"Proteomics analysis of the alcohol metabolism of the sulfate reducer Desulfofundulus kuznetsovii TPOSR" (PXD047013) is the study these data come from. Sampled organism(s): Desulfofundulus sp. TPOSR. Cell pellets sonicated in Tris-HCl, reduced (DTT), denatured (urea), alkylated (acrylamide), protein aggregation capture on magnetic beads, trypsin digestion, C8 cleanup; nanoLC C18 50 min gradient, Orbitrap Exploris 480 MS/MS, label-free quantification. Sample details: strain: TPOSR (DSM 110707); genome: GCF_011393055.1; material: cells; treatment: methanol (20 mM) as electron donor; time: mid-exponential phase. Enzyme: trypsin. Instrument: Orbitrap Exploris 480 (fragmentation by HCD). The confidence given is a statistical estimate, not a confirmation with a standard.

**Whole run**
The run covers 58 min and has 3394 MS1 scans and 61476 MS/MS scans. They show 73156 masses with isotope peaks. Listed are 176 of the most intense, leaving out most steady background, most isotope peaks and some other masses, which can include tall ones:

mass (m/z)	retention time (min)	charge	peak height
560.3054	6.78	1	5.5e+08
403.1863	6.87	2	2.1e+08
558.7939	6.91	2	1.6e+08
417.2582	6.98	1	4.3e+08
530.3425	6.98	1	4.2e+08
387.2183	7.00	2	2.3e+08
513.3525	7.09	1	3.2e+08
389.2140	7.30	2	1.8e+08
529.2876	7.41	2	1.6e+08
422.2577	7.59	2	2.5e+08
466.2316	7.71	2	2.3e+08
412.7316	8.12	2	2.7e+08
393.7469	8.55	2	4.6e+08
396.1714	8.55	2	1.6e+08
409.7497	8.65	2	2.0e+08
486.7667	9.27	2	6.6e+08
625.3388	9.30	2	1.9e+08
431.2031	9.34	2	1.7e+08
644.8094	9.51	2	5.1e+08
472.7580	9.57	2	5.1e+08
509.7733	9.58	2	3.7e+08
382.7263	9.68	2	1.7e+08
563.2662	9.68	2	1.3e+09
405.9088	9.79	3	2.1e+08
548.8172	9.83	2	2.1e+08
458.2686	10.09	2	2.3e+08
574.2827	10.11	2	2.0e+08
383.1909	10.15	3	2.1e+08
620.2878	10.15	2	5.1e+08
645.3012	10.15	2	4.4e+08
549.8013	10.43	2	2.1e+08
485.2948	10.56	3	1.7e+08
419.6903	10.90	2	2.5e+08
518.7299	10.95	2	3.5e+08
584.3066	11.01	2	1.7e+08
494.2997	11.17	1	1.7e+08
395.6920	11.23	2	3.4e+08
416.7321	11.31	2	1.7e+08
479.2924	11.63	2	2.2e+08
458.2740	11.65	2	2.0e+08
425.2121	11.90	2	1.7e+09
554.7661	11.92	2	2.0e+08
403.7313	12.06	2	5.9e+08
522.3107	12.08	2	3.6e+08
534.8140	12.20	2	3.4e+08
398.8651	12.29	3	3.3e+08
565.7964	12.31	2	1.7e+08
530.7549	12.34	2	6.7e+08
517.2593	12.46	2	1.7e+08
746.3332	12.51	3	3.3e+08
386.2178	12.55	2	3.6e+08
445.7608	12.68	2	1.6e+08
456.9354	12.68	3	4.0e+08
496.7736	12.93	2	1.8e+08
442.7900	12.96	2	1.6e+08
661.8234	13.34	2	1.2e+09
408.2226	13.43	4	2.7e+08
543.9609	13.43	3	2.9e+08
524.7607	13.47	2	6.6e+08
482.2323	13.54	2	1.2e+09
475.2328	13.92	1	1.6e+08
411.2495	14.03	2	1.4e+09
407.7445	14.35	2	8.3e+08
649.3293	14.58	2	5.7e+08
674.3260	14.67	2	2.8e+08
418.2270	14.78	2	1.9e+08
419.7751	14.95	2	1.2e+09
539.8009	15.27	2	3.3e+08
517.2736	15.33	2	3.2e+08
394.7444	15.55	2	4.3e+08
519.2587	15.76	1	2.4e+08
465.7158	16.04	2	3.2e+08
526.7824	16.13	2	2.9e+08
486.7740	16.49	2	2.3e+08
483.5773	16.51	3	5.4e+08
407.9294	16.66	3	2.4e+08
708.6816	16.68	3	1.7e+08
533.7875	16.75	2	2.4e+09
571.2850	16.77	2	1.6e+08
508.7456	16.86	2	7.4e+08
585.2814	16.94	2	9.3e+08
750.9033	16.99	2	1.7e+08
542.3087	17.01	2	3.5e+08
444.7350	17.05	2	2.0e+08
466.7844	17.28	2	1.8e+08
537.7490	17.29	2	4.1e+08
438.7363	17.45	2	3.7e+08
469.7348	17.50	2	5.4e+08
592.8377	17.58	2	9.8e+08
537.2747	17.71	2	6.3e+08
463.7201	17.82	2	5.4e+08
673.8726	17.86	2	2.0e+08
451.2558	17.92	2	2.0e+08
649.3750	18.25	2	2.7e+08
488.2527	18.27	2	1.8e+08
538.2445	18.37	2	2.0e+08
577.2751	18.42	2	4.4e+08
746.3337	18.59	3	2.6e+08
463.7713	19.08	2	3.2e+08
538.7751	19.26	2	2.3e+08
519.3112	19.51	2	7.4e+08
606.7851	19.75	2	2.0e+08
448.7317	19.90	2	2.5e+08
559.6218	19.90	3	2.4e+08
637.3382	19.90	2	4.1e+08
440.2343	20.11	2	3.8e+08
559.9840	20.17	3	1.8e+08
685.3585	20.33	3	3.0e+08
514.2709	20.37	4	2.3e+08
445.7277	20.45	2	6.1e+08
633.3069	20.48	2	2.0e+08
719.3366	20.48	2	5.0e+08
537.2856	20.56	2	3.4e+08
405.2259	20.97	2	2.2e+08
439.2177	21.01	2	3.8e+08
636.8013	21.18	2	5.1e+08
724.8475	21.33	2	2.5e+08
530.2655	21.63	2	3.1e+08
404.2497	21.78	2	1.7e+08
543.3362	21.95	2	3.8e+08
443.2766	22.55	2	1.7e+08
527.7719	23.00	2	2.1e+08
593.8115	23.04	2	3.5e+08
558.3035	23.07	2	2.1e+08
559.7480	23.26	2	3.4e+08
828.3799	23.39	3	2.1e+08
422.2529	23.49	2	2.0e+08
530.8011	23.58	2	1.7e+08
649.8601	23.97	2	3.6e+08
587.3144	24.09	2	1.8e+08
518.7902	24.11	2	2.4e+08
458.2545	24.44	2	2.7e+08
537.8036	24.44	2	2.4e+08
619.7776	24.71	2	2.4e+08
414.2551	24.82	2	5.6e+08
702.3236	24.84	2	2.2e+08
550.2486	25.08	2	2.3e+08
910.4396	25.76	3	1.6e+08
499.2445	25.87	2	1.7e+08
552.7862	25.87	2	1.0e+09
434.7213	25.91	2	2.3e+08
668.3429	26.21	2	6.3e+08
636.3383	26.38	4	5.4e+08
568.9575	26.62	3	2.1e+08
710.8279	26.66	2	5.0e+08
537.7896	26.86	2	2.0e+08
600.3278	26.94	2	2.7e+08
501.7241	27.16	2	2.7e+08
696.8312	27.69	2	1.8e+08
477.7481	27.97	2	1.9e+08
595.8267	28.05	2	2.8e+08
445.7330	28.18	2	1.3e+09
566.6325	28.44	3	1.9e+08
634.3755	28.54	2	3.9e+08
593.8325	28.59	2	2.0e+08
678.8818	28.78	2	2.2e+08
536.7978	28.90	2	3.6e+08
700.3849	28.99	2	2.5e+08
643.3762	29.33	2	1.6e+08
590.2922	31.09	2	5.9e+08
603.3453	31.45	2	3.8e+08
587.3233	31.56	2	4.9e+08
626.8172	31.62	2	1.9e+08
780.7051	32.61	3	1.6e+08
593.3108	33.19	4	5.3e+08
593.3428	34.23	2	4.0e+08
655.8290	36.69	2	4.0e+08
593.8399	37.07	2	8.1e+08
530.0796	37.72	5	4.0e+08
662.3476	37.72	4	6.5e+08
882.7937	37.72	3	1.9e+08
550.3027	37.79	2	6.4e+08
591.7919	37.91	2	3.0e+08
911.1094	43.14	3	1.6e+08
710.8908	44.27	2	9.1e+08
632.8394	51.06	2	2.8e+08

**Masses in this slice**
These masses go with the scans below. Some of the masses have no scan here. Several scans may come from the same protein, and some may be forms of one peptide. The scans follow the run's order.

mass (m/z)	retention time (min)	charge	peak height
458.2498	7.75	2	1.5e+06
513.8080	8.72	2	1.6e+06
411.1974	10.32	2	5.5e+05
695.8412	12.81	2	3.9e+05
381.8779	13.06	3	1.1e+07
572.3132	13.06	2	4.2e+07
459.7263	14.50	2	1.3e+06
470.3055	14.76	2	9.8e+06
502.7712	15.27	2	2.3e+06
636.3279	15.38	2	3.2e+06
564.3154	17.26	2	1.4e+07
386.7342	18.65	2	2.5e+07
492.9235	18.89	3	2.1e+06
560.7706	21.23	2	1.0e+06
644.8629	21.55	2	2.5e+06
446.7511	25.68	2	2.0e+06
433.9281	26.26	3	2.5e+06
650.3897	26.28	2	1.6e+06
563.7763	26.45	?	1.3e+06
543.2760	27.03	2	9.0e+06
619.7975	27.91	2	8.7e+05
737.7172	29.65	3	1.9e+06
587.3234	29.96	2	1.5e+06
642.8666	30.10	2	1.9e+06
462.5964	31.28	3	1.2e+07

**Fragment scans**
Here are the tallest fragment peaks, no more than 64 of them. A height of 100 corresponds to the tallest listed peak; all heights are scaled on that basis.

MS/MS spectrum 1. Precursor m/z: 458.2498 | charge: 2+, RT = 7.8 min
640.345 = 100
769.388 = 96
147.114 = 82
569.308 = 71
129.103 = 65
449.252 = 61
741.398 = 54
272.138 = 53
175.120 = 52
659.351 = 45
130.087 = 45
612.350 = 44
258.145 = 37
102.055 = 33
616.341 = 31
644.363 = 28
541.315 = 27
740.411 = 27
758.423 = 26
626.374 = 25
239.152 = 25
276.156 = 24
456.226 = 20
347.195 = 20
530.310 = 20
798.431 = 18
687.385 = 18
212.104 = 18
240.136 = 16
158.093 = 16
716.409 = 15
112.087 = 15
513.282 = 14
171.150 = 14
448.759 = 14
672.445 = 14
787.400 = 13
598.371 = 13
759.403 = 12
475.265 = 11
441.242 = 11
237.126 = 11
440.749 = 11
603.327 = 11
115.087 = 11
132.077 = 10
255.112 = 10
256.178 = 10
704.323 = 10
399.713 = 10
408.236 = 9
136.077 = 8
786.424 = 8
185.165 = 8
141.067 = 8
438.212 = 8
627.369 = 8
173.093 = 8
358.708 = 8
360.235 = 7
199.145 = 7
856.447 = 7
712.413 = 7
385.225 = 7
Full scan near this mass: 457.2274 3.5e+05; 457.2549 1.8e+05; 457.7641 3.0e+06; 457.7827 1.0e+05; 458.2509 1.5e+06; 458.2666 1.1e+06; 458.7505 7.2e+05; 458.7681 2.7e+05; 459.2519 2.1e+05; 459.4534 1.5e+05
Matched peaks:
147.114  y1 +K
276.156  y2 +E
347.195  y3 +A
644.363  y6 +PSL
272.138  b2 +RD
456.226  b4 +PS
569.308  b5 +L
640.345  b6 +A
769.388  b7 +E
129.103  y1-H2O
130.087  y1-NH3
258.145  y2-H2O
255.112  b2-NH3
438.212  b4-H2O
541.315  a5
612.350  a6
741.398  a7
102.055  Imm-E
112.087  Imm-R-NH3
Putative IDs:
1) RDPSLAEK [0.99]
From: Trehalose synthase (ADP-glucose) (SAMN02745219_00154, A0A1M6AI09, Desulfofundulus thermosubterraneus)

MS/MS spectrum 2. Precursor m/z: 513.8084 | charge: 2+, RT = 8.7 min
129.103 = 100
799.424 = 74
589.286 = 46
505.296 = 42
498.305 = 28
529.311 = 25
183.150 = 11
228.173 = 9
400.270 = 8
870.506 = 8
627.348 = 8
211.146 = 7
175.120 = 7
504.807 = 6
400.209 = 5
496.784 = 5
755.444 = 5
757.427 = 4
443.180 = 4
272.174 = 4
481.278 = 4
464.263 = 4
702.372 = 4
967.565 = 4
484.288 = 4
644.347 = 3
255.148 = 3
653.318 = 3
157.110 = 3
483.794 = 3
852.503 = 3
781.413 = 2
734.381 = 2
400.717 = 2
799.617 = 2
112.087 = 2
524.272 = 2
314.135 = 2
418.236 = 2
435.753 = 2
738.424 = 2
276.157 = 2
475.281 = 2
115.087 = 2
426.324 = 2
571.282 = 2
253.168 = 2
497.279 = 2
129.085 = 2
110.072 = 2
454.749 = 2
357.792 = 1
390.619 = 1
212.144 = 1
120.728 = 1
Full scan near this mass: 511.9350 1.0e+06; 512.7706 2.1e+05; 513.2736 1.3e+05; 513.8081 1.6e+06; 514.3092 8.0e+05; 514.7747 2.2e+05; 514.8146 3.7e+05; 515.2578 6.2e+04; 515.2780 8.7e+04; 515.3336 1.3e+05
Matched peaks:
175.120  y1 +R
272.174  y2 +P
400.270  y3 +K
529.311  y4 +E
644.347  y5 +D
757.427  y6 +I
870.506  y7 +L
435.753  y7++
498.305  b4
627.348  b5 +E
755.444  b6 +K
852.503  b7 +P
157.110  y1-H2O
255.148  y2-NH3
253.168  b2-NH3
481.278  b4-NH3
738.424  b6-NH3
418.236  b7-NH3++
504.807  precursor-H2O++
505.296  precursor-NH3++
112.087  Imm-R-NH3
Putative IDs:
1) RLIDEKPR [0.99]
From: Methylmalonyl-CoA epimerase (SAMN02745219_00418, A0A1M6BJE1, Desulfofundulus thermosubterraneus)

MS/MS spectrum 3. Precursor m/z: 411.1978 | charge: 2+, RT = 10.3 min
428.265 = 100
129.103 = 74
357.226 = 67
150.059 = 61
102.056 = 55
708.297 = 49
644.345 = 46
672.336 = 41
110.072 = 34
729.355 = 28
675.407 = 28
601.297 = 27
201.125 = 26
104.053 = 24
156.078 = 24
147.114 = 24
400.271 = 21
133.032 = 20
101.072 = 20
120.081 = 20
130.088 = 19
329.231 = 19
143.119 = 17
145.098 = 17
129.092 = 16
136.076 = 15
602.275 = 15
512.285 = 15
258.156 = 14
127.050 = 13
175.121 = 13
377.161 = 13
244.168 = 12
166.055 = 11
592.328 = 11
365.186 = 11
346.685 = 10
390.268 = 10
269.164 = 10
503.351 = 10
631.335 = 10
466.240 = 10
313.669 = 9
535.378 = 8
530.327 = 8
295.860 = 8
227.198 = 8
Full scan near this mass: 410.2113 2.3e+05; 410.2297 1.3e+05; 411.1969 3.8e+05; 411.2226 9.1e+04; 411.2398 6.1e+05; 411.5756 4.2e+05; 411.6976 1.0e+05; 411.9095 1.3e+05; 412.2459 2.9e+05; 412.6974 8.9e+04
Matched peaks:
150.059  y1 +M
708.297  y6
201.125  b2 +LS
357.226  b3 +R
428.265  b4 +A
672.336  b6 +ED
329.231  a3
400.271  a4
102.056  Imm-E
104.053  Imm-M
Putative IDs:
1) LSRAEDM [0.90]
From: Carbamoyl phosphate synthase large chain (carB, A0A1M6BTE4, Desulfofundulus thermosubterraneus)

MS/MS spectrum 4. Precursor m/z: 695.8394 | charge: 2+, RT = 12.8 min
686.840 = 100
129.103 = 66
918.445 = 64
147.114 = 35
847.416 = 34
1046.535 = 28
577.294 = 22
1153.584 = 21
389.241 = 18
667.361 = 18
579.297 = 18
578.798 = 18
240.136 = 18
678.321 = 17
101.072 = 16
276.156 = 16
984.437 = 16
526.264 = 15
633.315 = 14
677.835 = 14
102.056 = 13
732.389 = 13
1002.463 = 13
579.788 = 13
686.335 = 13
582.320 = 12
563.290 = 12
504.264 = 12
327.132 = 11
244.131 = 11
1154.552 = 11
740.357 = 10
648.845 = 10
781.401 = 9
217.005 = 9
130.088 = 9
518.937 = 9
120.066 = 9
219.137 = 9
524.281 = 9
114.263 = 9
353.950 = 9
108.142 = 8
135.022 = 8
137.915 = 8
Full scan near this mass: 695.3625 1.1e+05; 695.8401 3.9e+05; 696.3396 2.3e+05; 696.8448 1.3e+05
Matched peaks:
147.114  y1 +K
276.156  y2 +E
389.241  y3 +L
504.264  y4 +D
633.315  y5 +E
732.389  y6 +V
847.416  y7 +D
918.445  y8 +A
1046.535  y9 +K
129.103  y1-H2O
130.088  y1-NH3
578.798  y10-H2O++
579.297  y10-NH3++
327.132  b3-H2O
526.264  b5-H2O
740.357  b7-H2O
984.437  b9-H2O
102.056  a1
686.840  precursor-H2O++
101.072  Imm-Q
Putative IDs:
1) ESQKADVEDLEK [0.99]
From: Cell fate regulator YlbF, YheA/YmcA/DUF963 family (Controls sporulation, competence, biofilm development) (SAMN02745219_00453, A0A1M6BMU0, Desulfofundulus thermosubterraneus)

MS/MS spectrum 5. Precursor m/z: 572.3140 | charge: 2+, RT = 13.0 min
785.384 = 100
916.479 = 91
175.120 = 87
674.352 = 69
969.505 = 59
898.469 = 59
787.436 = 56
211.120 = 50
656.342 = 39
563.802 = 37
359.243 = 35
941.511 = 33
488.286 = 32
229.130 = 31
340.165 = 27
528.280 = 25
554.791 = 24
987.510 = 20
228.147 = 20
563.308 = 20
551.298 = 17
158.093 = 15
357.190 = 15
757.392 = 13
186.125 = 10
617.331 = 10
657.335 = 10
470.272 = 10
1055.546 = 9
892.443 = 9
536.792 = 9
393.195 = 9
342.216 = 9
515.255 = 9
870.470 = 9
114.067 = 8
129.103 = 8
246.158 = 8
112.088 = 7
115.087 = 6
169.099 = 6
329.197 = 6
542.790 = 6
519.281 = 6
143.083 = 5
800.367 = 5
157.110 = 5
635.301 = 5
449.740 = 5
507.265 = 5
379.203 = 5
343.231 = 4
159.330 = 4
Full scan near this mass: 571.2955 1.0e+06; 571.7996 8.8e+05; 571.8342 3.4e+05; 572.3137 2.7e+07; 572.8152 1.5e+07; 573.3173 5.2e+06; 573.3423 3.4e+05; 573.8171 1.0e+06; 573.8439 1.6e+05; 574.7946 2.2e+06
Matched peaks:
175.120  y1 +R
246.158  y2 +A
359.243  y3 +I
488.286  y4 +E
617.331  y5 +E
674.352  y6 +G
787.436  y7 +L
916.479  y8 +E
536.792  y9++ +R
228.147  b2 +AR
357.190  b3 +E
470.272  b4 +L
656.342  b6 +GE
785.384  b7 +E
393.195  b7++
898.469  b8 +I
449.740  b8++
969.505  b9 +A
157.110  y1-H2O
158.093  y1-NH3
229.130  y2-NH3
342.216  y3-NH3
1055.546  y9-NH3
528.280  y9-NH3++
211.120  b2-NH3
340.165  b3-NH3
329.197  a3
757.392  a7
870.470  a8
941.511  a9
563.308  precursor-H2O++
563.802  precursor-NH3++
112.088  Imm-R-NH3
Putative IDs:
1) ARELGEEIAR [0.99]
From: Cell fate regulator YlbF, YheA/YmcA/DUF963 family (Controls sporulation, competence, biofilm development) (SAMN02745219_00453, A0A1M6BMU0, Desulfofundulus thermosubterraneus)

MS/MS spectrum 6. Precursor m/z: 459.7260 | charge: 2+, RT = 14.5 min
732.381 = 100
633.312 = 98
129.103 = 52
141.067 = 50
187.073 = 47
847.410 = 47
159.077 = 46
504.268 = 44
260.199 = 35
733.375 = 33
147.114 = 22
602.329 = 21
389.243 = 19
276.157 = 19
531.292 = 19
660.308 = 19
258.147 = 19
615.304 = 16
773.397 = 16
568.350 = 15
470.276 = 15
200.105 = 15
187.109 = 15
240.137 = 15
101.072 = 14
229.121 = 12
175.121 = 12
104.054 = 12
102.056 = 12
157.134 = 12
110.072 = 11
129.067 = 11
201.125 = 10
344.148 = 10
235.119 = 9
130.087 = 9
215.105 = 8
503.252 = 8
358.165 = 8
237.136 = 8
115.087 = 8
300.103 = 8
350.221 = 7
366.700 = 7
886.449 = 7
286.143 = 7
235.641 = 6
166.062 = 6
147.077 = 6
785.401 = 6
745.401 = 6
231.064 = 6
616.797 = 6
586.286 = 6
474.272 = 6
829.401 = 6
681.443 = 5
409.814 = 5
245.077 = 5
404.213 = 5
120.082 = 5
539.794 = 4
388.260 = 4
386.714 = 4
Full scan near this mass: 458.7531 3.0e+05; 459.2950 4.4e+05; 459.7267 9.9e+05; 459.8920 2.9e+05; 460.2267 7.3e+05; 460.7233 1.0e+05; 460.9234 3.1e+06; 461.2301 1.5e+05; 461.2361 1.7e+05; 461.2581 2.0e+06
Compared with scan 4, the neutral mass is about 472.23 Da lighter. Shared peaks include scan 4's y1, y2, y3, y4, y5, y6 and y7.
Matched peaks:
147.114  y1 +K
276.157  y2 +E
389.243  y3 +L
504.268  y4 +D
633.312  y5 +E
732.381  y6 +V
366.700  y6++
847.410  y7 +D
187.073  b2 +AD
286.143  b3 +V
129.103  y1-H2O
130.087  y1-NH3
615.304  y5-H2O
829.401  y7-H2O
159.077  a2
258.147  a3
187.109  internal-DV-CO
201.125  internal-VE-CO
215.105  internal-DV
229.121  internal-VE
245.077  internal-ED
344.148  internal-DVE
358.165  internal-EDL
102.056  Imm-E
Putative IDs:
1) ADVEDLEK [0.99]
From: Cell fate regulator YlbF, YheA/YmcA/DUF963 family (Controls sporulation, competence, biofilm development) (SAMN02745219_00453, A0A1M6BMU0, Desulfofundulus thermosubterraneus)

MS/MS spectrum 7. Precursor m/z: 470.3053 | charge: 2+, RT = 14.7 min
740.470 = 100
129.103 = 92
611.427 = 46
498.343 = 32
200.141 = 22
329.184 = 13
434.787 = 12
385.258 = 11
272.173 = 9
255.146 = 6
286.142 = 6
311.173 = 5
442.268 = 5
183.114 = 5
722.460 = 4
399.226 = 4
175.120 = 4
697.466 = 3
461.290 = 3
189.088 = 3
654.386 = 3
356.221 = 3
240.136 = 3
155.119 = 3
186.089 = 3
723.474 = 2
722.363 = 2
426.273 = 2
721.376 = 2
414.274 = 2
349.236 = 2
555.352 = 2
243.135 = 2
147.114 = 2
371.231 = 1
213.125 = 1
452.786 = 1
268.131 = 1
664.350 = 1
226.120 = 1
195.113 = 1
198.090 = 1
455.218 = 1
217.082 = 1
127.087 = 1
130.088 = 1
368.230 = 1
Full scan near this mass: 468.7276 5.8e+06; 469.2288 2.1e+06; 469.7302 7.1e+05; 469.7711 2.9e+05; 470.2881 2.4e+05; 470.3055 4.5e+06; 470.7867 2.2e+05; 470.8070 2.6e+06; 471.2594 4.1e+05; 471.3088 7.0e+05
Matched peaks:
175.120  y1 +R
498.343  y4 +PLL
611.427  y5 +L
740.470  y6 +E
200.141  b2 +KA
329.184  b3 +E
442.268  b4 +L
722.460  y6-H2O
183.114  b2-NH3
311.173  b3-H2O
213.125  b4-NH3++
414.274  a4
243.135  internal-EL
Putative IDs:
1) KAELPLLR [0.25]
2) other [0.75]

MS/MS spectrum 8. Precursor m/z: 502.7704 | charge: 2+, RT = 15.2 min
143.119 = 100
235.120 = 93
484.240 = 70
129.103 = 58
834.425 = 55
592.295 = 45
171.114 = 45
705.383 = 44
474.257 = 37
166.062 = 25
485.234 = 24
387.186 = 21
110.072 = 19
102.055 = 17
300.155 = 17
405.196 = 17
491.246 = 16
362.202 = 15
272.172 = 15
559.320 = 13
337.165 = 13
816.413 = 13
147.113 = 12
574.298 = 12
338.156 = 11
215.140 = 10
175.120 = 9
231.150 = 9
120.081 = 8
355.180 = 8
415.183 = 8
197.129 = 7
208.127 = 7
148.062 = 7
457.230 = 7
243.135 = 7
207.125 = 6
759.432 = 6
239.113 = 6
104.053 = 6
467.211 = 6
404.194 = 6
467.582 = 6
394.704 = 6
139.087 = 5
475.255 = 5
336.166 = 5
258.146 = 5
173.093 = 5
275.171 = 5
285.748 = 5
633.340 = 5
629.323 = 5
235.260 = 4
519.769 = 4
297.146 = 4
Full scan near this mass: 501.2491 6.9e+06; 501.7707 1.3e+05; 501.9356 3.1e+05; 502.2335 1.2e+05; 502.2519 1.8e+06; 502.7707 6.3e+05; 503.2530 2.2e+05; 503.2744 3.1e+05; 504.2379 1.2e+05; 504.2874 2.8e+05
Matched peaks:
147.113  y1 +K
275.171  y2 +Q
362.202  y3 +S
491.246  y4 +E
592.295  y5 +T
705.383  y6 +L
834.425  y7 +E
474.257  y8++ +L
171.114  b2 +GL
300.155  b3 +E
129.103  y1-H2O
258.146  y2-NH3
816.413  y7-H2O
143.119  a2
197.129  internal-LT-H2O
215.140  internal-LT
243.135  internal-LE
102.055  Imm-E
Putative IDs:
1) GLELTESQK [0.99]
From: Cell fate regulator YlbF, YheA/YmcA/DUF963 family (Controls sporulation, competence, biofilm development) (SAMN02745219_00453, A0A1M6BMU0, Desulfofundulus thermosubterraneus)

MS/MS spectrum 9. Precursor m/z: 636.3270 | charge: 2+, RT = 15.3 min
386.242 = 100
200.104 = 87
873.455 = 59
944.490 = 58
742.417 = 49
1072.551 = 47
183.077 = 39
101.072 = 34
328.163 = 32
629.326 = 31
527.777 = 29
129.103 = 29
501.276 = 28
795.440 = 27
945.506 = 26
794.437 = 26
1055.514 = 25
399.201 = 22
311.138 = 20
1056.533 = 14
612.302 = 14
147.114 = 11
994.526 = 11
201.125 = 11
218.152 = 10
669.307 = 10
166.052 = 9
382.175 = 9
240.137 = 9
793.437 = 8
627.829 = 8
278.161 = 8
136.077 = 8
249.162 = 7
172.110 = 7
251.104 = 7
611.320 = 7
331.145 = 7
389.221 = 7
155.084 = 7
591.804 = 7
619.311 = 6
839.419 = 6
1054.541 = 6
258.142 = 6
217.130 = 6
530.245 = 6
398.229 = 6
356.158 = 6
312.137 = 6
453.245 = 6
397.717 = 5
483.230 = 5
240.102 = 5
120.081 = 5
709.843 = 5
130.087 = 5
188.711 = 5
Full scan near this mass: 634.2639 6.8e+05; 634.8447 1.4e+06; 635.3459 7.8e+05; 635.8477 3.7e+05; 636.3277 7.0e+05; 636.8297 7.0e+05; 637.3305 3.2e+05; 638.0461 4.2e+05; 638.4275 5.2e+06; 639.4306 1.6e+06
Matched peaks:
147.114  y1 +K
218.152  y2 +A
386.242  y4 +PA
501.276  y5 +D
629.326  y6 +Q
742.417  y7 +L
873.455  y8 +M
944.490  y9 +A
1072.551  y10 +Q
200.104  b2 +AQ
328.163  b3 +Q
399.201  b4 +A
530.245  b5 +M
129.103  y1-H2O
130.087  y1-NH3
201.125  y2-NH3
611.320  y6-H2O
612.302  y6-NH3
1054.541  y10-H2O
1055.514  y10-NH3
527.777  y10-H2O++
591.804  y11-H2O++
183.077  b2-NH3
311.138  b3-NH3
382.175  b4-NH3
172.110  a2
240.137  internal-PAA
331.145  internal-QAM
101.072  Imm-Q
Putative IDs:
1) AQQAMLQDPAAK [0.99]
From: Cell fate regulator YlbF, YheA/YmcA/DUF963 family (Controls sporulation, competence, biofilm development) (SAMN02745219_00453, A0A1M6BMU0, Desulfofundulus thermosubterraneus)

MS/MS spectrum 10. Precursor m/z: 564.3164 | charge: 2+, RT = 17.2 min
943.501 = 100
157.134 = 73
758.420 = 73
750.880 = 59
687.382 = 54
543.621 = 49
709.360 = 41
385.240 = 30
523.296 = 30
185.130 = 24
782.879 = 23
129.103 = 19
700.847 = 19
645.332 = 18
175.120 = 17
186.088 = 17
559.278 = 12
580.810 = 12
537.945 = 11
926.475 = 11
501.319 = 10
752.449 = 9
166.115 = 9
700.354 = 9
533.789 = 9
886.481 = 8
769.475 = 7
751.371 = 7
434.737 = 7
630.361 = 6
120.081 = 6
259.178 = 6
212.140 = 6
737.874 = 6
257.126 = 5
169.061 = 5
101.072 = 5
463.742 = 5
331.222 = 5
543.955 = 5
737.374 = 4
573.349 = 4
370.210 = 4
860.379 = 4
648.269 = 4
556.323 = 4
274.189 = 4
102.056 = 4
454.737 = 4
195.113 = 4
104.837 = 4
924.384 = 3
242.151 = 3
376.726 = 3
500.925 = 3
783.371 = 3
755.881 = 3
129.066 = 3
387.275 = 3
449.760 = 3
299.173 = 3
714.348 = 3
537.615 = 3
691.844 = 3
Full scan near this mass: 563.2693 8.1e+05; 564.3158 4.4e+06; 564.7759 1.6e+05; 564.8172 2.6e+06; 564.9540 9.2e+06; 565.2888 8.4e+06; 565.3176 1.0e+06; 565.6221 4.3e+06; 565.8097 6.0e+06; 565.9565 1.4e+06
Matched peaks:
175.120  y1 +R
274.189  y2 +V
387.275  y3 +L
501.319  y4 +N
630.361  y5 +E
687.382  y6 +G
758.420  y7 +A
886.481  y8 +Q
943.501  y9 +G
185.130  b2 +AI
242.151  b3 +G
370.210  b4 +Q
434.737  y8-H2O++
926.475  y9-NH3
463.742  y9-NH3++
157.134  a2
129.066  internal-AG
186.088  internal-GQ
257.126  internal-GQA
299.173  internal-IGQ
101.072  Imm-Q
102.056  Imm-E
Putative IDs:
1) AIGQAGENLVR [0.99]
From: Aldehyde:ferredoxin oxidoreductase (SAMN02745219_01158, A0A1M6EA87, Desulfofundulus thermosubterraneus)

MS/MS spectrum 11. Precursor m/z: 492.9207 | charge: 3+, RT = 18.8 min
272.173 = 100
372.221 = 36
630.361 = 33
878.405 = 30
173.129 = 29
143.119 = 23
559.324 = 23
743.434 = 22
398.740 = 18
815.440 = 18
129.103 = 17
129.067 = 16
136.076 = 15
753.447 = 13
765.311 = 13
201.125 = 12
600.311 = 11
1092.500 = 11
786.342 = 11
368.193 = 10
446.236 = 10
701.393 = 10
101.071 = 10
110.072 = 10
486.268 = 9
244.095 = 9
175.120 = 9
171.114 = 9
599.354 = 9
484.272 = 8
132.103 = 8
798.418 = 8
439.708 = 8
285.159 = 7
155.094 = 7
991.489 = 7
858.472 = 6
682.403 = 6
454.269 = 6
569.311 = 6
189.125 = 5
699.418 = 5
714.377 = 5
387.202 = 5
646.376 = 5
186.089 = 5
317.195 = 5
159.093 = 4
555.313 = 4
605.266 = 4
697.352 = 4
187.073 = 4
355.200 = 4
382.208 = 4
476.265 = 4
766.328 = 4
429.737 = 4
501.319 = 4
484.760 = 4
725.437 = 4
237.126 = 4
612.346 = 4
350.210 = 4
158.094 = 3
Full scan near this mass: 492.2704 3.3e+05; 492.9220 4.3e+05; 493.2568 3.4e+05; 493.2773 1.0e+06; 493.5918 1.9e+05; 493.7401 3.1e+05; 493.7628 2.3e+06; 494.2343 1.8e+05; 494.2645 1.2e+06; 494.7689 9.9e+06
Matched peaks:
175.120  y1 +R
272.173  y2 +P
387.202  y3 +D
599.354  y5 +LV
714.377  y6 +D
201.125  b2 +IS
486.268  b4 +RE
600.311  b5 +N
878.405  b7 +YD
439.708  b7++
991.489  b8 +L
158.094  y1-NH3
697.352  y6-NH3
173.129  a2
136.076  Imm-Y
Putative IDs:
1) ISRENYDLVDPR [0.99]
From: Trehalose synthase (ADP-glucose) (SAMN02745219_00154, A0A1M6AI09, Desulfofundulus thermosubterraneus)

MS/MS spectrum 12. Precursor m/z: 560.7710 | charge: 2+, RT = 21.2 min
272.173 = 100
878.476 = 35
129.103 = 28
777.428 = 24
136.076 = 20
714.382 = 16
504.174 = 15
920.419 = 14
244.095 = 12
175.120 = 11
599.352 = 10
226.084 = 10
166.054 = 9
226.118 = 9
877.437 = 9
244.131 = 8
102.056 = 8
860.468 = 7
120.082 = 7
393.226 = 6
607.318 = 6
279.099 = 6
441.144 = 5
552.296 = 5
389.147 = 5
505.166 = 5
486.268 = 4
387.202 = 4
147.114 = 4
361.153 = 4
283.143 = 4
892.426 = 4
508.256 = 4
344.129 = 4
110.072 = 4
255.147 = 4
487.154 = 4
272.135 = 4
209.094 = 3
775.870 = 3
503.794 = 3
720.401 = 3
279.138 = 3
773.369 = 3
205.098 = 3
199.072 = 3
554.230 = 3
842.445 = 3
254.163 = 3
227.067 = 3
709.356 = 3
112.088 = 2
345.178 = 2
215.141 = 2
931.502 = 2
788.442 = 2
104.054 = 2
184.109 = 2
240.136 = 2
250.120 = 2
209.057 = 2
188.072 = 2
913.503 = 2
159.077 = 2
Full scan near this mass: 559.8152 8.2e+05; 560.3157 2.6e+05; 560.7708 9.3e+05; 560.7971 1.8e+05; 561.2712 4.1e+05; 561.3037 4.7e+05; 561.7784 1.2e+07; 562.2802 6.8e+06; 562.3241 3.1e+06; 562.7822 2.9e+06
Against scan 11, this peptide measures about 356.21 Da lighter. Shared peaks include scan 11's y1, y2, y3, y5 and y6. Shifted by that mass: scan 11's b5 to 244.095 (b2 here).
Matched peaks:
175.120  y1 +R
272.173  y2 +P
387.202  y3 +D
486.268  y4 +V
599.352  y5 +L
714.382  y6 +D
877.437  y7 +Y
244.095  b2 +EN
254.163  y2-H2O
255.147  y2-NH3
226.084  b2-H2O
227.067  b2-NH3
389.147  b3-H2O
504.174  b4-H2O
505.166  b4-NH3
102.056  a1
279.099  internal-YD
112.088  Imm-R-NH3
136.076  Imm-Y
Putative IDs:
1) ENYDLVDPR [0.99]
From: Trehalose synthase (ADP-glucose) (SAMN02745219_00154, A0A1M6AI09, Desulfofundulus thermosubterraneus)

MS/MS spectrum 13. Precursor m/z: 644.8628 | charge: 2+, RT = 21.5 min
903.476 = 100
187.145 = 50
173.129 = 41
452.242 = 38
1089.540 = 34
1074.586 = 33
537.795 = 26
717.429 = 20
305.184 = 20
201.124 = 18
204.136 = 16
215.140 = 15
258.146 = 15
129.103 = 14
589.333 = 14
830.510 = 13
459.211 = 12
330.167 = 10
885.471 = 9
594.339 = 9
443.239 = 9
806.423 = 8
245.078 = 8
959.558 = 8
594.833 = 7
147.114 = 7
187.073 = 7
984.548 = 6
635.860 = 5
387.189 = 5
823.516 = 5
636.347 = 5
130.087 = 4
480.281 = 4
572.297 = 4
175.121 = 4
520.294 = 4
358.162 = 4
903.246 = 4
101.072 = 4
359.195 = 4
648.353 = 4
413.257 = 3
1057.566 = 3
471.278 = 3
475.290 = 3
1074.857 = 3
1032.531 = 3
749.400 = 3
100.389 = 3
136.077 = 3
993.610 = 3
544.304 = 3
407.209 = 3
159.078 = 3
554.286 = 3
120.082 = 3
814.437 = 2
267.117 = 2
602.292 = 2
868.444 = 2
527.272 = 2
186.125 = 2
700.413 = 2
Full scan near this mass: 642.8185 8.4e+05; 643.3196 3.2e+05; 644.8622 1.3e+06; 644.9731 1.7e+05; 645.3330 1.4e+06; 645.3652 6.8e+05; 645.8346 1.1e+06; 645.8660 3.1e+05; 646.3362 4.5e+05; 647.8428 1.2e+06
Matched peaks:
147.114  y1 +K
204.136  y2 +G
305.184  y3 +T
475.290  y5 +AV
589.333  y6 +N
717.429  y7 +K
830.510  y8 +I
959.558  y9 +E
480.281  y9++
1074.586  y10 +D
537.795  y10++
594.339  y11++ +L
215.140  b2 +TL
330.167  b3 +D
459.211  b4 +E
572.297  b5 +I
814.437  b7 +KN
885.471  b8 +A
443.239  b8++
984.548  b9 +V
129.103  y1-H2O
130.087  y1-NH3
186.125  y2-H2O
471.278  y9-H2O++
1057.566  y10-NH3
554.286  b5-H2O
868.444  b8-NH3
187.145  a2
544.304  a5
635.860  precursor-H2O++
636.347  precursor-NH3++
159.078  internal-TG
173.129  internal-VT-CO
201.124  internal-VT
245.078  internal-DE
258.146  internal-VTG
358.162  internal-LDE
Putative IDs:
1) TLDEIKNAVTGK [0.99]
From: Carbamoyl phosphate synthase large chain (carB, A0A1M6BTE4, Desulfofundulus thermosubterraneus)

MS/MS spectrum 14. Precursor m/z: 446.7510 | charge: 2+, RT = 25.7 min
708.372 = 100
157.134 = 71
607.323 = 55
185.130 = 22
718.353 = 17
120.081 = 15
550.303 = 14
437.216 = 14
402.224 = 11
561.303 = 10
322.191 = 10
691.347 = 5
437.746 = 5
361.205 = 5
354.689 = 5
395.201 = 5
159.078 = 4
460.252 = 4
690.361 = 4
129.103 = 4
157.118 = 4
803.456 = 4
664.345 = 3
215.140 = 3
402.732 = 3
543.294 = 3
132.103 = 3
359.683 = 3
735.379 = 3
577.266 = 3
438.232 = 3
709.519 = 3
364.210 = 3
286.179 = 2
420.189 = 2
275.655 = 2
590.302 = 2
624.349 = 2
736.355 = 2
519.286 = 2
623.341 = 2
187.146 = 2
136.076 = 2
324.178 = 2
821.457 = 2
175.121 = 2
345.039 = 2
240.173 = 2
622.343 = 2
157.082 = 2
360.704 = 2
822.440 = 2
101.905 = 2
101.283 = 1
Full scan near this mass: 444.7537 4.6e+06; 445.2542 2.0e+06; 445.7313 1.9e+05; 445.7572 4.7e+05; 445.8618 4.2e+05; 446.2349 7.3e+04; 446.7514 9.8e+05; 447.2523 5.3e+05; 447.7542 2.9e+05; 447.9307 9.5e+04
Matched peaks:
322.191  y2 +RF
437.216  y3 +D
550.303  y4 +I
275.655  y4++
607.323  y5 +G
708.372  y6 +T
354.689  y6++
821.457  y7 +L
185.130  b2 +AL
286.179  b3 +T
364.210  b7++
420.189  y3-NH3
590.302  y5-NH3
690.361  y6-H2O
691.347  y6-NH3
402.224  y7-H2O++
157.134  a2
437.746  precursor-H2O++
159.078  internal-TG
187.146  internal-LT-CO
215.140  internal-LT
120.081  Imm-F
Putative IDs:
1) ALTGIDRF [0.99]
From: Carbamoyl phosphate synthase large chain (carB, A0A1M6BTE4, Desulfofundulus thermosubterraneus)

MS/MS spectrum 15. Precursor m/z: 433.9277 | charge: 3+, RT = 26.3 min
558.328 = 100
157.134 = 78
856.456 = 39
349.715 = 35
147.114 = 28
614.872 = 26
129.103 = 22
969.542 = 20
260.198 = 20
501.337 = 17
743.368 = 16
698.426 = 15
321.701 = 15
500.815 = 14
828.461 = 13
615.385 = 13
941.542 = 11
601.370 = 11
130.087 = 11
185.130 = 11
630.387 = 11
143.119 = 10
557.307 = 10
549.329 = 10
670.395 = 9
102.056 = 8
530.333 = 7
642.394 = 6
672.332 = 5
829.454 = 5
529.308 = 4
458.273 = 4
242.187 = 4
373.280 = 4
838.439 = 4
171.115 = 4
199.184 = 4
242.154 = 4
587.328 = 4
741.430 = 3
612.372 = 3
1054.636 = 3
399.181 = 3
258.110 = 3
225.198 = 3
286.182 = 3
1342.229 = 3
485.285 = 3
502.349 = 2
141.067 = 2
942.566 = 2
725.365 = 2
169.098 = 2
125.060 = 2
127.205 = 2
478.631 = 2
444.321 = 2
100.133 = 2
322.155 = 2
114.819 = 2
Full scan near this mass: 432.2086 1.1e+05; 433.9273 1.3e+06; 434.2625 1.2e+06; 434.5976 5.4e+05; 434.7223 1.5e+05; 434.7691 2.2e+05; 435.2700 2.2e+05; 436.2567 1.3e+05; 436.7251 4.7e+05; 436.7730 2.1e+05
Matched peaks:
147.114  y1 +K
260.198  y2 +L
373.280  y3 +L
444.321  y4 +A
630.387  y6 +EG
500.815  y9++ +RTL
558.328  y10++ +D
614.872  y11++ +I
185.130  b2 +AI
557.307  b5 +DRT
670.395  b6 +L
856.456  b8 +EG
129.103  y1-H2O
130.087  y1-NH3
242.187  y2-H2O
612.372  y6-H2O
549.329  y10-H2O++
838.439  b8-H2O
157.134  a2
642.394  a6
828.461  a8
242.154  internal-GAL
258.110  internal-EGA
102.056  Imm-E
Putative IDs:
1) AIDRTLEGALLK [0.99]
From: Carbamoyl phosphate synthase large chain (carB, A0A1M6BTE4, Desulfofundulus thermosubterraneus)

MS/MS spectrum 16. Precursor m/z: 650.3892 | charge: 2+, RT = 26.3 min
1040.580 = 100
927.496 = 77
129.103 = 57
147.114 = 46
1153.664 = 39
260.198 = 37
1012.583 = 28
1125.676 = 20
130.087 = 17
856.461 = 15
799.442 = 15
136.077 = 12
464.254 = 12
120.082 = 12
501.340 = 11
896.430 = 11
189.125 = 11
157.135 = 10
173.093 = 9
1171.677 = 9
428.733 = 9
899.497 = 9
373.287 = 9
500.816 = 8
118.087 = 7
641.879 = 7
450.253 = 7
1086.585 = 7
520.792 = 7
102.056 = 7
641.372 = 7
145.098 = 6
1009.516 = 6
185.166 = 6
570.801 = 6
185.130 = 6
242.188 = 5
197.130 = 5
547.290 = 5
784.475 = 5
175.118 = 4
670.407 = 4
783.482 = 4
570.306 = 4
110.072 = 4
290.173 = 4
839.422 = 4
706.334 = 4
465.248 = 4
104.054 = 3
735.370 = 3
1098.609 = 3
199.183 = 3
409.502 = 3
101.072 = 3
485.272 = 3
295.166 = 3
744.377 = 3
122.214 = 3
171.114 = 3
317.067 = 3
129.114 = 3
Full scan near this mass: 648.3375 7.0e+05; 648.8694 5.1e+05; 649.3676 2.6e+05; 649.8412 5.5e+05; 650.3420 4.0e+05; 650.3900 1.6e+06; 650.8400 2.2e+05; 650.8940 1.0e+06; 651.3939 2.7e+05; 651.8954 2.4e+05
The same neutral mass as scan 15, at another charge and at about the same time. Shared peaks include scan 15's b2, b8, y1, y2, y3 and y9++.
Matched peaks:
147.114  y1 +K
260.198  y2 +L
373.287  y3 +L
501.340  y5 +GA
500.816  y9++
185.130  b2 +AI
799.442  b7
856.461  b8 +G
428.733  b8++
927.496  b9 +A
464.254  b9++
1040.580  b10 +L
520.792  b10++
1153.664  b11 +L
129.103  y1-H2O
130.087  y1-NH3
242.188  y2-H2O
1098.609  y10-NH3
839.422  b8-NH3
157.135  a2
899.497  a9
1012.583  a10
1125.676  a11
641.879  precursor-NH3++
102.056  Imm-E
129.114  Imm-R
Putative IDs:
1) AIDRTLEGALLK [0.99]
From: Carbamoyl phosphate synthase large chain (carB, A0A1M6BTE4, Desulfofundulus thermosubterraneus)

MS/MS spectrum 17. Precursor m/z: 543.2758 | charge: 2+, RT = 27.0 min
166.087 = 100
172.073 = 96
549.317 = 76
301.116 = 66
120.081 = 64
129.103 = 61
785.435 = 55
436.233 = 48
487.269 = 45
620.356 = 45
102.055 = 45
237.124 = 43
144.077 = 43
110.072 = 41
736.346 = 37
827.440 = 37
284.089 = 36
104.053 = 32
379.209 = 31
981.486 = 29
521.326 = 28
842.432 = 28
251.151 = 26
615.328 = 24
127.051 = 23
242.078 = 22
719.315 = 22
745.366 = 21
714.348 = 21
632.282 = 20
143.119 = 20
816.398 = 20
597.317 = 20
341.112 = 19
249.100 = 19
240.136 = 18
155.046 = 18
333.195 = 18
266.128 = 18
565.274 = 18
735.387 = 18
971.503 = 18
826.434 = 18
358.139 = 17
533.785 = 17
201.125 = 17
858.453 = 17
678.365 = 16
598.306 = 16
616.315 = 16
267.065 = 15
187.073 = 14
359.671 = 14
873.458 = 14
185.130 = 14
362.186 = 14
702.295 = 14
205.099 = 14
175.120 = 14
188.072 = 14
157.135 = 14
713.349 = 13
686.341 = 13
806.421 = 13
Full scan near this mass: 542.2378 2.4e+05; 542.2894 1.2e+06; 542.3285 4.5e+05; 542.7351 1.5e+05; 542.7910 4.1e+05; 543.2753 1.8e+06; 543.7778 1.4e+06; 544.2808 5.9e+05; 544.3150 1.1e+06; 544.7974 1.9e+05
Matched peaks:
166.087  y1 +F
237.124  y2 +A
487.269  y4 +HI
615.328  y5 +Q
785.435  y7 +GI
971.503  y9 +GE
172.073  b2 +NG
301.116  b3 +E
358.139  b4 +G
736.346  b7 +IQH
598.306  y5-NH3
155.046  b2-NH3
284.089  b3-NH3
341.112  b4-NH3
719.315  b7-NH3
359.671  b7-H2O++
144.077  a2
157.135  internal-IA-CO
185.130  internal-IA
187.073  internal-GE
251.151  internal-HI
266.128  internal-QH
379.209  internal-IQH
436.233  internal-GIQH
102.055  Imm-E
110.072  Imm-H
120.081  Imm-F
Putative IDs:
1) NGEGIQHIAF [0.99]
From: Methylmalonyl-CoA epimerase (SAMN02745219_00418, A0A1M6BJE1, Desulfofundulus thermosubterraneus)

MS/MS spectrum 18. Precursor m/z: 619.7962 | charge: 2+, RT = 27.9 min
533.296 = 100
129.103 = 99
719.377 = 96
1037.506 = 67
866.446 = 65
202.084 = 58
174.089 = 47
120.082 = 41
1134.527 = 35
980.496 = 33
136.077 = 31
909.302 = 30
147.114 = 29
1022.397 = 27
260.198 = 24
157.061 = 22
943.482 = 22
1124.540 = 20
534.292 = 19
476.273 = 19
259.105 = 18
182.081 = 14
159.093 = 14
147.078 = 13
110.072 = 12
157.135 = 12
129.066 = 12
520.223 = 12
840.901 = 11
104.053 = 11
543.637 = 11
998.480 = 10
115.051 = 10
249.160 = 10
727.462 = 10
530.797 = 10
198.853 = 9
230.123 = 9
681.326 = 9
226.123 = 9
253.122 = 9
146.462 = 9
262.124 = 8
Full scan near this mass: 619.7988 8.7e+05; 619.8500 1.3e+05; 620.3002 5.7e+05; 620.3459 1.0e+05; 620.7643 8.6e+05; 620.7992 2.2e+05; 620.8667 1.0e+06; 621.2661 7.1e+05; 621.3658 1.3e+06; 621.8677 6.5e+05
Matched peaks:
147.114  y1 +K
260.198  y2 +L
476.273  y4 +SE
533.296  y5 +G
719.377  y6 +W
866.446  y7 +F
980.496  y8 +N
1037.506  y9 +G
1124.540  y10 +S
202.084  b2 +NS
259.105  b3 +G
520.223  b5 +NF
129.103  y1-H2O
174.089  a2
120.082  Imm-F
159.093  Imm-W
Putative IDs:
1) NSGNFWGSELK [0.99]
From: Aldehyde:ferredoxin oxidoreductase (SAMN02745219_01158, A0A1M6EA87, Desulfofundulus thermosubterraneus)

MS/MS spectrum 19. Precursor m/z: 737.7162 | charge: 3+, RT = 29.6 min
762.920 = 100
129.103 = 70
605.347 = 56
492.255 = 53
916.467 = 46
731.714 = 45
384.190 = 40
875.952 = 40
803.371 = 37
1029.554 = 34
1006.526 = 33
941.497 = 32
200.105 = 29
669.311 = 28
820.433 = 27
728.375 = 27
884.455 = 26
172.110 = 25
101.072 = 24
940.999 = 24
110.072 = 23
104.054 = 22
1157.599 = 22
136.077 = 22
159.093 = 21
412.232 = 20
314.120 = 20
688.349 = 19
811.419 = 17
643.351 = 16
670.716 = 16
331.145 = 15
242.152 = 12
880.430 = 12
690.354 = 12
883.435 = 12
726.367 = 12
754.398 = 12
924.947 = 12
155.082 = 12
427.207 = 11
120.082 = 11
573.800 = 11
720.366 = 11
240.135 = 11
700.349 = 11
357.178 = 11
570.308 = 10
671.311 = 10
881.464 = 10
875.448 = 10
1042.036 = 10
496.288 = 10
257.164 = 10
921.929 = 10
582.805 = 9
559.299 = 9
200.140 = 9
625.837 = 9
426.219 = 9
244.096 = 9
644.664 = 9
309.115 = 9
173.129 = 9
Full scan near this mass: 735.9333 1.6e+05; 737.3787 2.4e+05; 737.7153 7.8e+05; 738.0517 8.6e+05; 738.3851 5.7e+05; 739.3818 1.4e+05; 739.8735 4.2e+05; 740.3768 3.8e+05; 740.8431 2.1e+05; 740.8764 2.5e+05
Matched peaks:
412.232  y3 +HQK
559.299  y4 +F
688.349  y5 +E
803.371  y6 +D
916.467  y7 +I
1029.554  y8 +I
1157.599  y9 +Q
643.351  y10++ +K
762.920  y13++ +PAA
820.433  y14++ +D
884.455  y15++ +Q
940.999  y16++ +L
1006.526  y17++ +M
1042.036  y18++ +A
200.105  b2 +QA
331.145  b3 +M
129.103  y1-H2O
257.164  y2-H2O
671.311  y5-NH3
754.398  y13-NH3++
811.419  y14-H2O++
875.448  y15-H2O++
875.952  y15-NH3++
314.120  b3-NH3
426.219  b4-H2O
427.207  b4-NH3
669.311  b6-H2O
582.805  b11-H2O++
101.072  a1
172.110  a2
731.714  precursor-H2O+++
200.140  internal-AK
240.135  internal-PAA
242.152  internal-LQ
244.096  internal-QD
357.178  internal-LQD
496.288  internal-PAAKQ
104.054  Imm-M
110.072  Imm-H
120.082  Imm-F
941.497  y16++ 13C
Putative IDs:
1) QAMLQDPAAKQIIDEFHQK [0.99]
From: Cell fate regulator YlbF, YheA/YmcA/DUF963 family (Controls sporulation, competence, biofilm development) (SAMN02745219_00453, A0A1M6BMU0, Desulfofundulus thermosubterraneus)

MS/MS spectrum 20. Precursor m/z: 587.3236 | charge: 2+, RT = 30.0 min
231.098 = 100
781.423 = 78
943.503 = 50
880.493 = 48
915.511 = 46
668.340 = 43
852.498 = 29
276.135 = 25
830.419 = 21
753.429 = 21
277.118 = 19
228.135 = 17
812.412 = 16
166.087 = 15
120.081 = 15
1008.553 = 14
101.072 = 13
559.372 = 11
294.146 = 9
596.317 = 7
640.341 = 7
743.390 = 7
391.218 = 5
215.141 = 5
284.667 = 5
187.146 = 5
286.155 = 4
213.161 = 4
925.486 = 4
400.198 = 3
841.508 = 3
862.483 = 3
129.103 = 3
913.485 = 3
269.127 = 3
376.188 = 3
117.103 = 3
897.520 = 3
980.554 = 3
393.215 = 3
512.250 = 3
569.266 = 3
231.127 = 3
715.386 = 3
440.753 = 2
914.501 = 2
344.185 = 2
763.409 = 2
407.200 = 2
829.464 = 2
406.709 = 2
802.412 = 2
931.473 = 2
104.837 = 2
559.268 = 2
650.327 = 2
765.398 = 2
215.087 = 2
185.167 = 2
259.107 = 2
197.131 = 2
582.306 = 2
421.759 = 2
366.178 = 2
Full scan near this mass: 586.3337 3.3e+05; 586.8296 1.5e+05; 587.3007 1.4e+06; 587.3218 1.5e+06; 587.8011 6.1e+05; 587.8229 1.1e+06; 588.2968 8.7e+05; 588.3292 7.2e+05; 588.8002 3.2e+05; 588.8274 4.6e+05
Matched peaks:
166.087  y1 +F
294.146  y2 +Q
393.215  y3 +V
286.155  b2 +ER
512.250  b4 +PE
569.266  b5 +G
668.340  b6 +V
781.423  b7 +I
391.218  b7++
880.493  b8 +V
440.753  b8++
1008.553  b9 +Q
277.118  y2-NH3
376.188  y3-NH3
269.127  b2-NH3
366.178  b3-NH3
276.135  b5-H2O++
650.327  b6-H2O
763.409  b7-H2O
862.483  b8-H2O
640.341  a6
753.429  a7
852.498  a8
980.554  a9
185.167  internal-VI-CO
213.161  internal-VI
228.135  internal-VQ
101.072  Imm-Q
120.081  Imm-F
Putative IDs:
1) ERPEGVIVQF [0.90]
From: Carbamoyl phosphate synthase large chain (carB, A0A1M6BTE4, Desulfofundulus thermosubterraneus)

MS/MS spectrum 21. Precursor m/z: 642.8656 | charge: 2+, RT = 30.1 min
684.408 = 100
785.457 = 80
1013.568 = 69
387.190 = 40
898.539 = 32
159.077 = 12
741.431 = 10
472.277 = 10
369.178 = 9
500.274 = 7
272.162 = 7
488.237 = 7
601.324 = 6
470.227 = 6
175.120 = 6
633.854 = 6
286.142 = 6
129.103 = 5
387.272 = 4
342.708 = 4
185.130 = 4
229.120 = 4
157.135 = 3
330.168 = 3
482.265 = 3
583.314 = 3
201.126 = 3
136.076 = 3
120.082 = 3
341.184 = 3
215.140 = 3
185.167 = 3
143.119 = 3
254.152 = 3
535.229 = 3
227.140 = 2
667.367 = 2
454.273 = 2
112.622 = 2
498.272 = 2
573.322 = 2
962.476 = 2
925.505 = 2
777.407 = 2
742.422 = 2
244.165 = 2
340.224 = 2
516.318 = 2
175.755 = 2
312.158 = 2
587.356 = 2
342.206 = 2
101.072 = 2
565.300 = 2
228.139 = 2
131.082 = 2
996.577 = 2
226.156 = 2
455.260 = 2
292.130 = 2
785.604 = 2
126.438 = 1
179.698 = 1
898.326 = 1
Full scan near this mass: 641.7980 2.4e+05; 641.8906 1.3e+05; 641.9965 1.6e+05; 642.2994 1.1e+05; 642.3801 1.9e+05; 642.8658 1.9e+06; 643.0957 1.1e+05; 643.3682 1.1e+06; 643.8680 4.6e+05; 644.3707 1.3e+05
Matched peaks:
175.120  y1 +R
387.272  y3 +VI
516.318  y4 +E
587.356  y5 +A
684.408  y6 +P
342.708  y6++
785.457  y7 +T
898.539  y8 +I
1013.568  y9 +D
159.077  b2 +TG
272.162  b3 +I
387.190  b4 +D
500.274  b5 +I
601.324  b6 +T
254.152  b3-H2O
369.178  b4-H2O
482.265  b5-H2O
583.314  b6-H2O
131.082  a2
244.165  a3
472.277  a5
633.854  precursor-H2O++
201.126  internal-ID-CO
215.140  internal-IT
229.120  internal-ID
286.142  internal-GID
312.158  internal-DIT-H2O
330.168  internal-DIT
342.206  internal-IDI
Putative IDs:
1) TGIDITPAEVIR [0.99]
From: Aldehyde:ferredoxin oxidoreductase (SAMN02745219_01158, A0A1M6EA87, Desulfofundulus thermosubterraneus)

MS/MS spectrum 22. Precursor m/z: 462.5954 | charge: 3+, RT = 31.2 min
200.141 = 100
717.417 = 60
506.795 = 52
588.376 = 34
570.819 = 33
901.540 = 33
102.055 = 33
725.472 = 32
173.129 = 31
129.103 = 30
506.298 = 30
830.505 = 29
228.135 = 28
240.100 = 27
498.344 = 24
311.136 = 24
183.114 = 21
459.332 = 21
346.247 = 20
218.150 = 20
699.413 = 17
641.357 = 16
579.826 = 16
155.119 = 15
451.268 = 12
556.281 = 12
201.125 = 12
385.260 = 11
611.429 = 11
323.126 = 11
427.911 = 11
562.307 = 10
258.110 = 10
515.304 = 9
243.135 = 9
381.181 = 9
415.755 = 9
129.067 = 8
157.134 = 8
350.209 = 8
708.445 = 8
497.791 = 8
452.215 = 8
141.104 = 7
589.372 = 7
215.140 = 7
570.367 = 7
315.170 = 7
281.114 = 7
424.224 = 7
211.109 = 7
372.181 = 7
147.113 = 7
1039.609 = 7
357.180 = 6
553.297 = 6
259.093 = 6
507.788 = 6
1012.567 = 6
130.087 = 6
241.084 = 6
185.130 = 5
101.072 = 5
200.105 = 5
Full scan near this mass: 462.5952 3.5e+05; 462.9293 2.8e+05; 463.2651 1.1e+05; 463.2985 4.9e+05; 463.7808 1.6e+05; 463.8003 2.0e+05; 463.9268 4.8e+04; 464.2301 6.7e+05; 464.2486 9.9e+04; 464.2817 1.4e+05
Matched peaks:
147.113  y1 +K
218.150  y2 +A
346.247  y3 +K
459.332  y4 +L
588.376  y5 +E
717.417  y6 +E
830.505  y7 +L
415.755  y7++
901.540  y8 +A
451.268  y8++
515.304  y9++ +Q
579.826  y10++ +E
228.135  b2 +NL
357.180  b3 +E
556.281  b5 +QA
129.103  y1-H2O
130.087  y1-NH3
201.125  y2-NH3
570.367  y5-H2O
699.413  y6-H2O
350.209  y6-H2O++
1012.567  y9-NH3
506.298  y9-H2O++
506.795  y9-NH3++
570.819  y10-H2O++
211.109  b2-NH3
200.141  a2
157.134  internal-AL-CO
185.130  internal-AL
200.105  internal-QA
215.140  internal-LE-CO
240.100  internal-EQ-H2O
241.084  internal-EE-H2O
243.135  internal-LE
258.110  internal-EQ
259.093  internal-EE
372.181  internal-LEE
101.072  Imm-Q
102.055  Imm-E
Putative IDs:
1) NLEQALEELKAK [0.99]
From: Methylmalonyl-CoA epimerase (SAMN02745219_00418, A0A1M6BJE1, Desulfofundulus thermosubterraneus)

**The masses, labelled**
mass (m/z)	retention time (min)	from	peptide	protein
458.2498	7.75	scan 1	RDPSLAEK	Trehalose synthase (ADP-glucose) (A0A1M6AI09)
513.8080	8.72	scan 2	RLIDEKPR	Methylmalonyl-CoA epimerase (A0A1M6BJE1)
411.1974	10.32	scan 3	LSRAEDM	carB
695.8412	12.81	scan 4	ESQKADVEDLEK	Cell fate regulator YlbF, YheA/YmcA/DUF963 family (Controls sporulation, competence, biofilm development) (A0A1M6BMU0)
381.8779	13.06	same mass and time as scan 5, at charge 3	ARELGEEIAR	Cell fate regulator YlbF, YheA/YmcA/DUF963 family (Controls sporulation, competence, biofilm development) (A0A1M6BMU0)
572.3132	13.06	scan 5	ARELGEEIAR	Cell fate regulator YlbF, YheA/YmcA/DUF963 family (Controls sporulation, competence, biofilm development) (A0A1M6BMU0)
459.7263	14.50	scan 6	ADVEDLEK	Cell fate regulator YlbF, YheA/YmcA/DUF963 family (Controls sporulation, competence, biofilm development) (A0A1M6BMU0)
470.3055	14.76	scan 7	KAELPLLR (only a guess)	-
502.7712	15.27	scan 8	GLELTESQK	Cell fate regulator YlbF, YheA/YmcA/DUF963 family (Controls sporulation, competence, biofilm development) (A0A1M6BMU0)
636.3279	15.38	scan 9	AQQAMLQDPAAK	Cell fate regulator YlbF, YheA/YmcA/DUF963 family (Controls sporulation, competence, biofilm development) (A0A1M6BMU0)
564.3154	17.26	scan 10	AIGQAGENLVR	Aldehyde:ferredoxin oxidoreductase (A0A1M6EA87)
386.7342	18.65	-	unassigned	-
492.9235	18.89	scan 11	ISRENYDLVDPR	Trehalose synthase (ADP-glucose) (A0A1M6AI09)
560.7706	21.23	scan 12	ENYDLVDPR	Trehalose synthase (ADP-glucose) (A0A1M6AI09)
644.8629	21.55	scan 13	TLDEIKNAVTGK	carB
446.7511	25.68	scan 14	ALTGIDRF	carB
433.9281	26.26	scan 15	AIDRTLEGALLK	carB
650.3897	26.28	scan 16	AIDRTLEGALLK	carB
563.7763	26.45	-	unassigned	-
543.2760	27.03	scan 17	NGEGIQHIAF	Methylmalonyl-CoA epimerase (A0A1M6BJE1)
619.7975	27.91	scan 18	NSGNFWGSELK	Aldehyde:ferredoxin oxidoreductase (A0A1M6EA87)
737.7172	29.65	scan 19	QAMLQDPAAKQIIDEFHQK	Cell fate regulator YlbF, YheA/YmcA/DUF963 family (Controls sporulation, competence, biofilm development) (A0A1M6BMU0)
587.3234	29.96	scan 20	ERPEGVIVQF	carB
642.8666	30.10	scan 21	TGIDITPAEVIR	Aldehyde:ferredoxin oxidoreductase (A0A1M6EA87)
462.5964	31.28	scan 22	NLEQALEELKAK	Methylmalonyl-CoA epimerase (A0A1M6BJE1)

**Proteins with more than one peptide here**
- Scans 1, 11 and 12: 3 peptides of Trehalose synthase (ADP-glucose) (SAMN02745219_00154, A0A1M6AI09, Desulfofundulus thermosubterraneus). These scans cover residues 101-112 and 361-368 of its 402 residues.
- Scans 2, 17 and 22: 3 peptides of Methylmalonyl-CoA epimerase (SAMN02745219_00418, A0A1M6BJE1, Desulfofundulus thermosubterraneus). These scans cover residues 74-83, 87-98 and 101-108 of its 136 residues.
- Scans 3, 13, 14, 15, 16 and 20: 5 peptides of Carbamoyl phosphate synthase large chain (carB, A0A1M6BTE4, Desulfofundulus thermosubterraneus). These scans cover residues 328-339, 382-393, 422-428, 448-455 and 626-635 of its 1071 residues.
- Scans 4, 5, 6, 8, 9 and 19: 6 peptides of Cell fate regulator YlbF, YheA/YmcA/DUF963 family (Controls sporulation, competence, biofilm development) (SAMN02745219_00453, A0A1M6BMU0, Desulfofundulus thermosubterraneus). These scans cover residues 7-16, 26-46 and 57-73 of its 126 residues.
- Scans 10, 18 and 21: 3 peptides of Aldehyde:ferredoxin oxidoreductase (SAMN02745219_01158, A0A1M6EA87, Desulfofundulus thermosubterraneus). These scans cover residues 93-103, 162-172 and 547-558 of its 650 residues.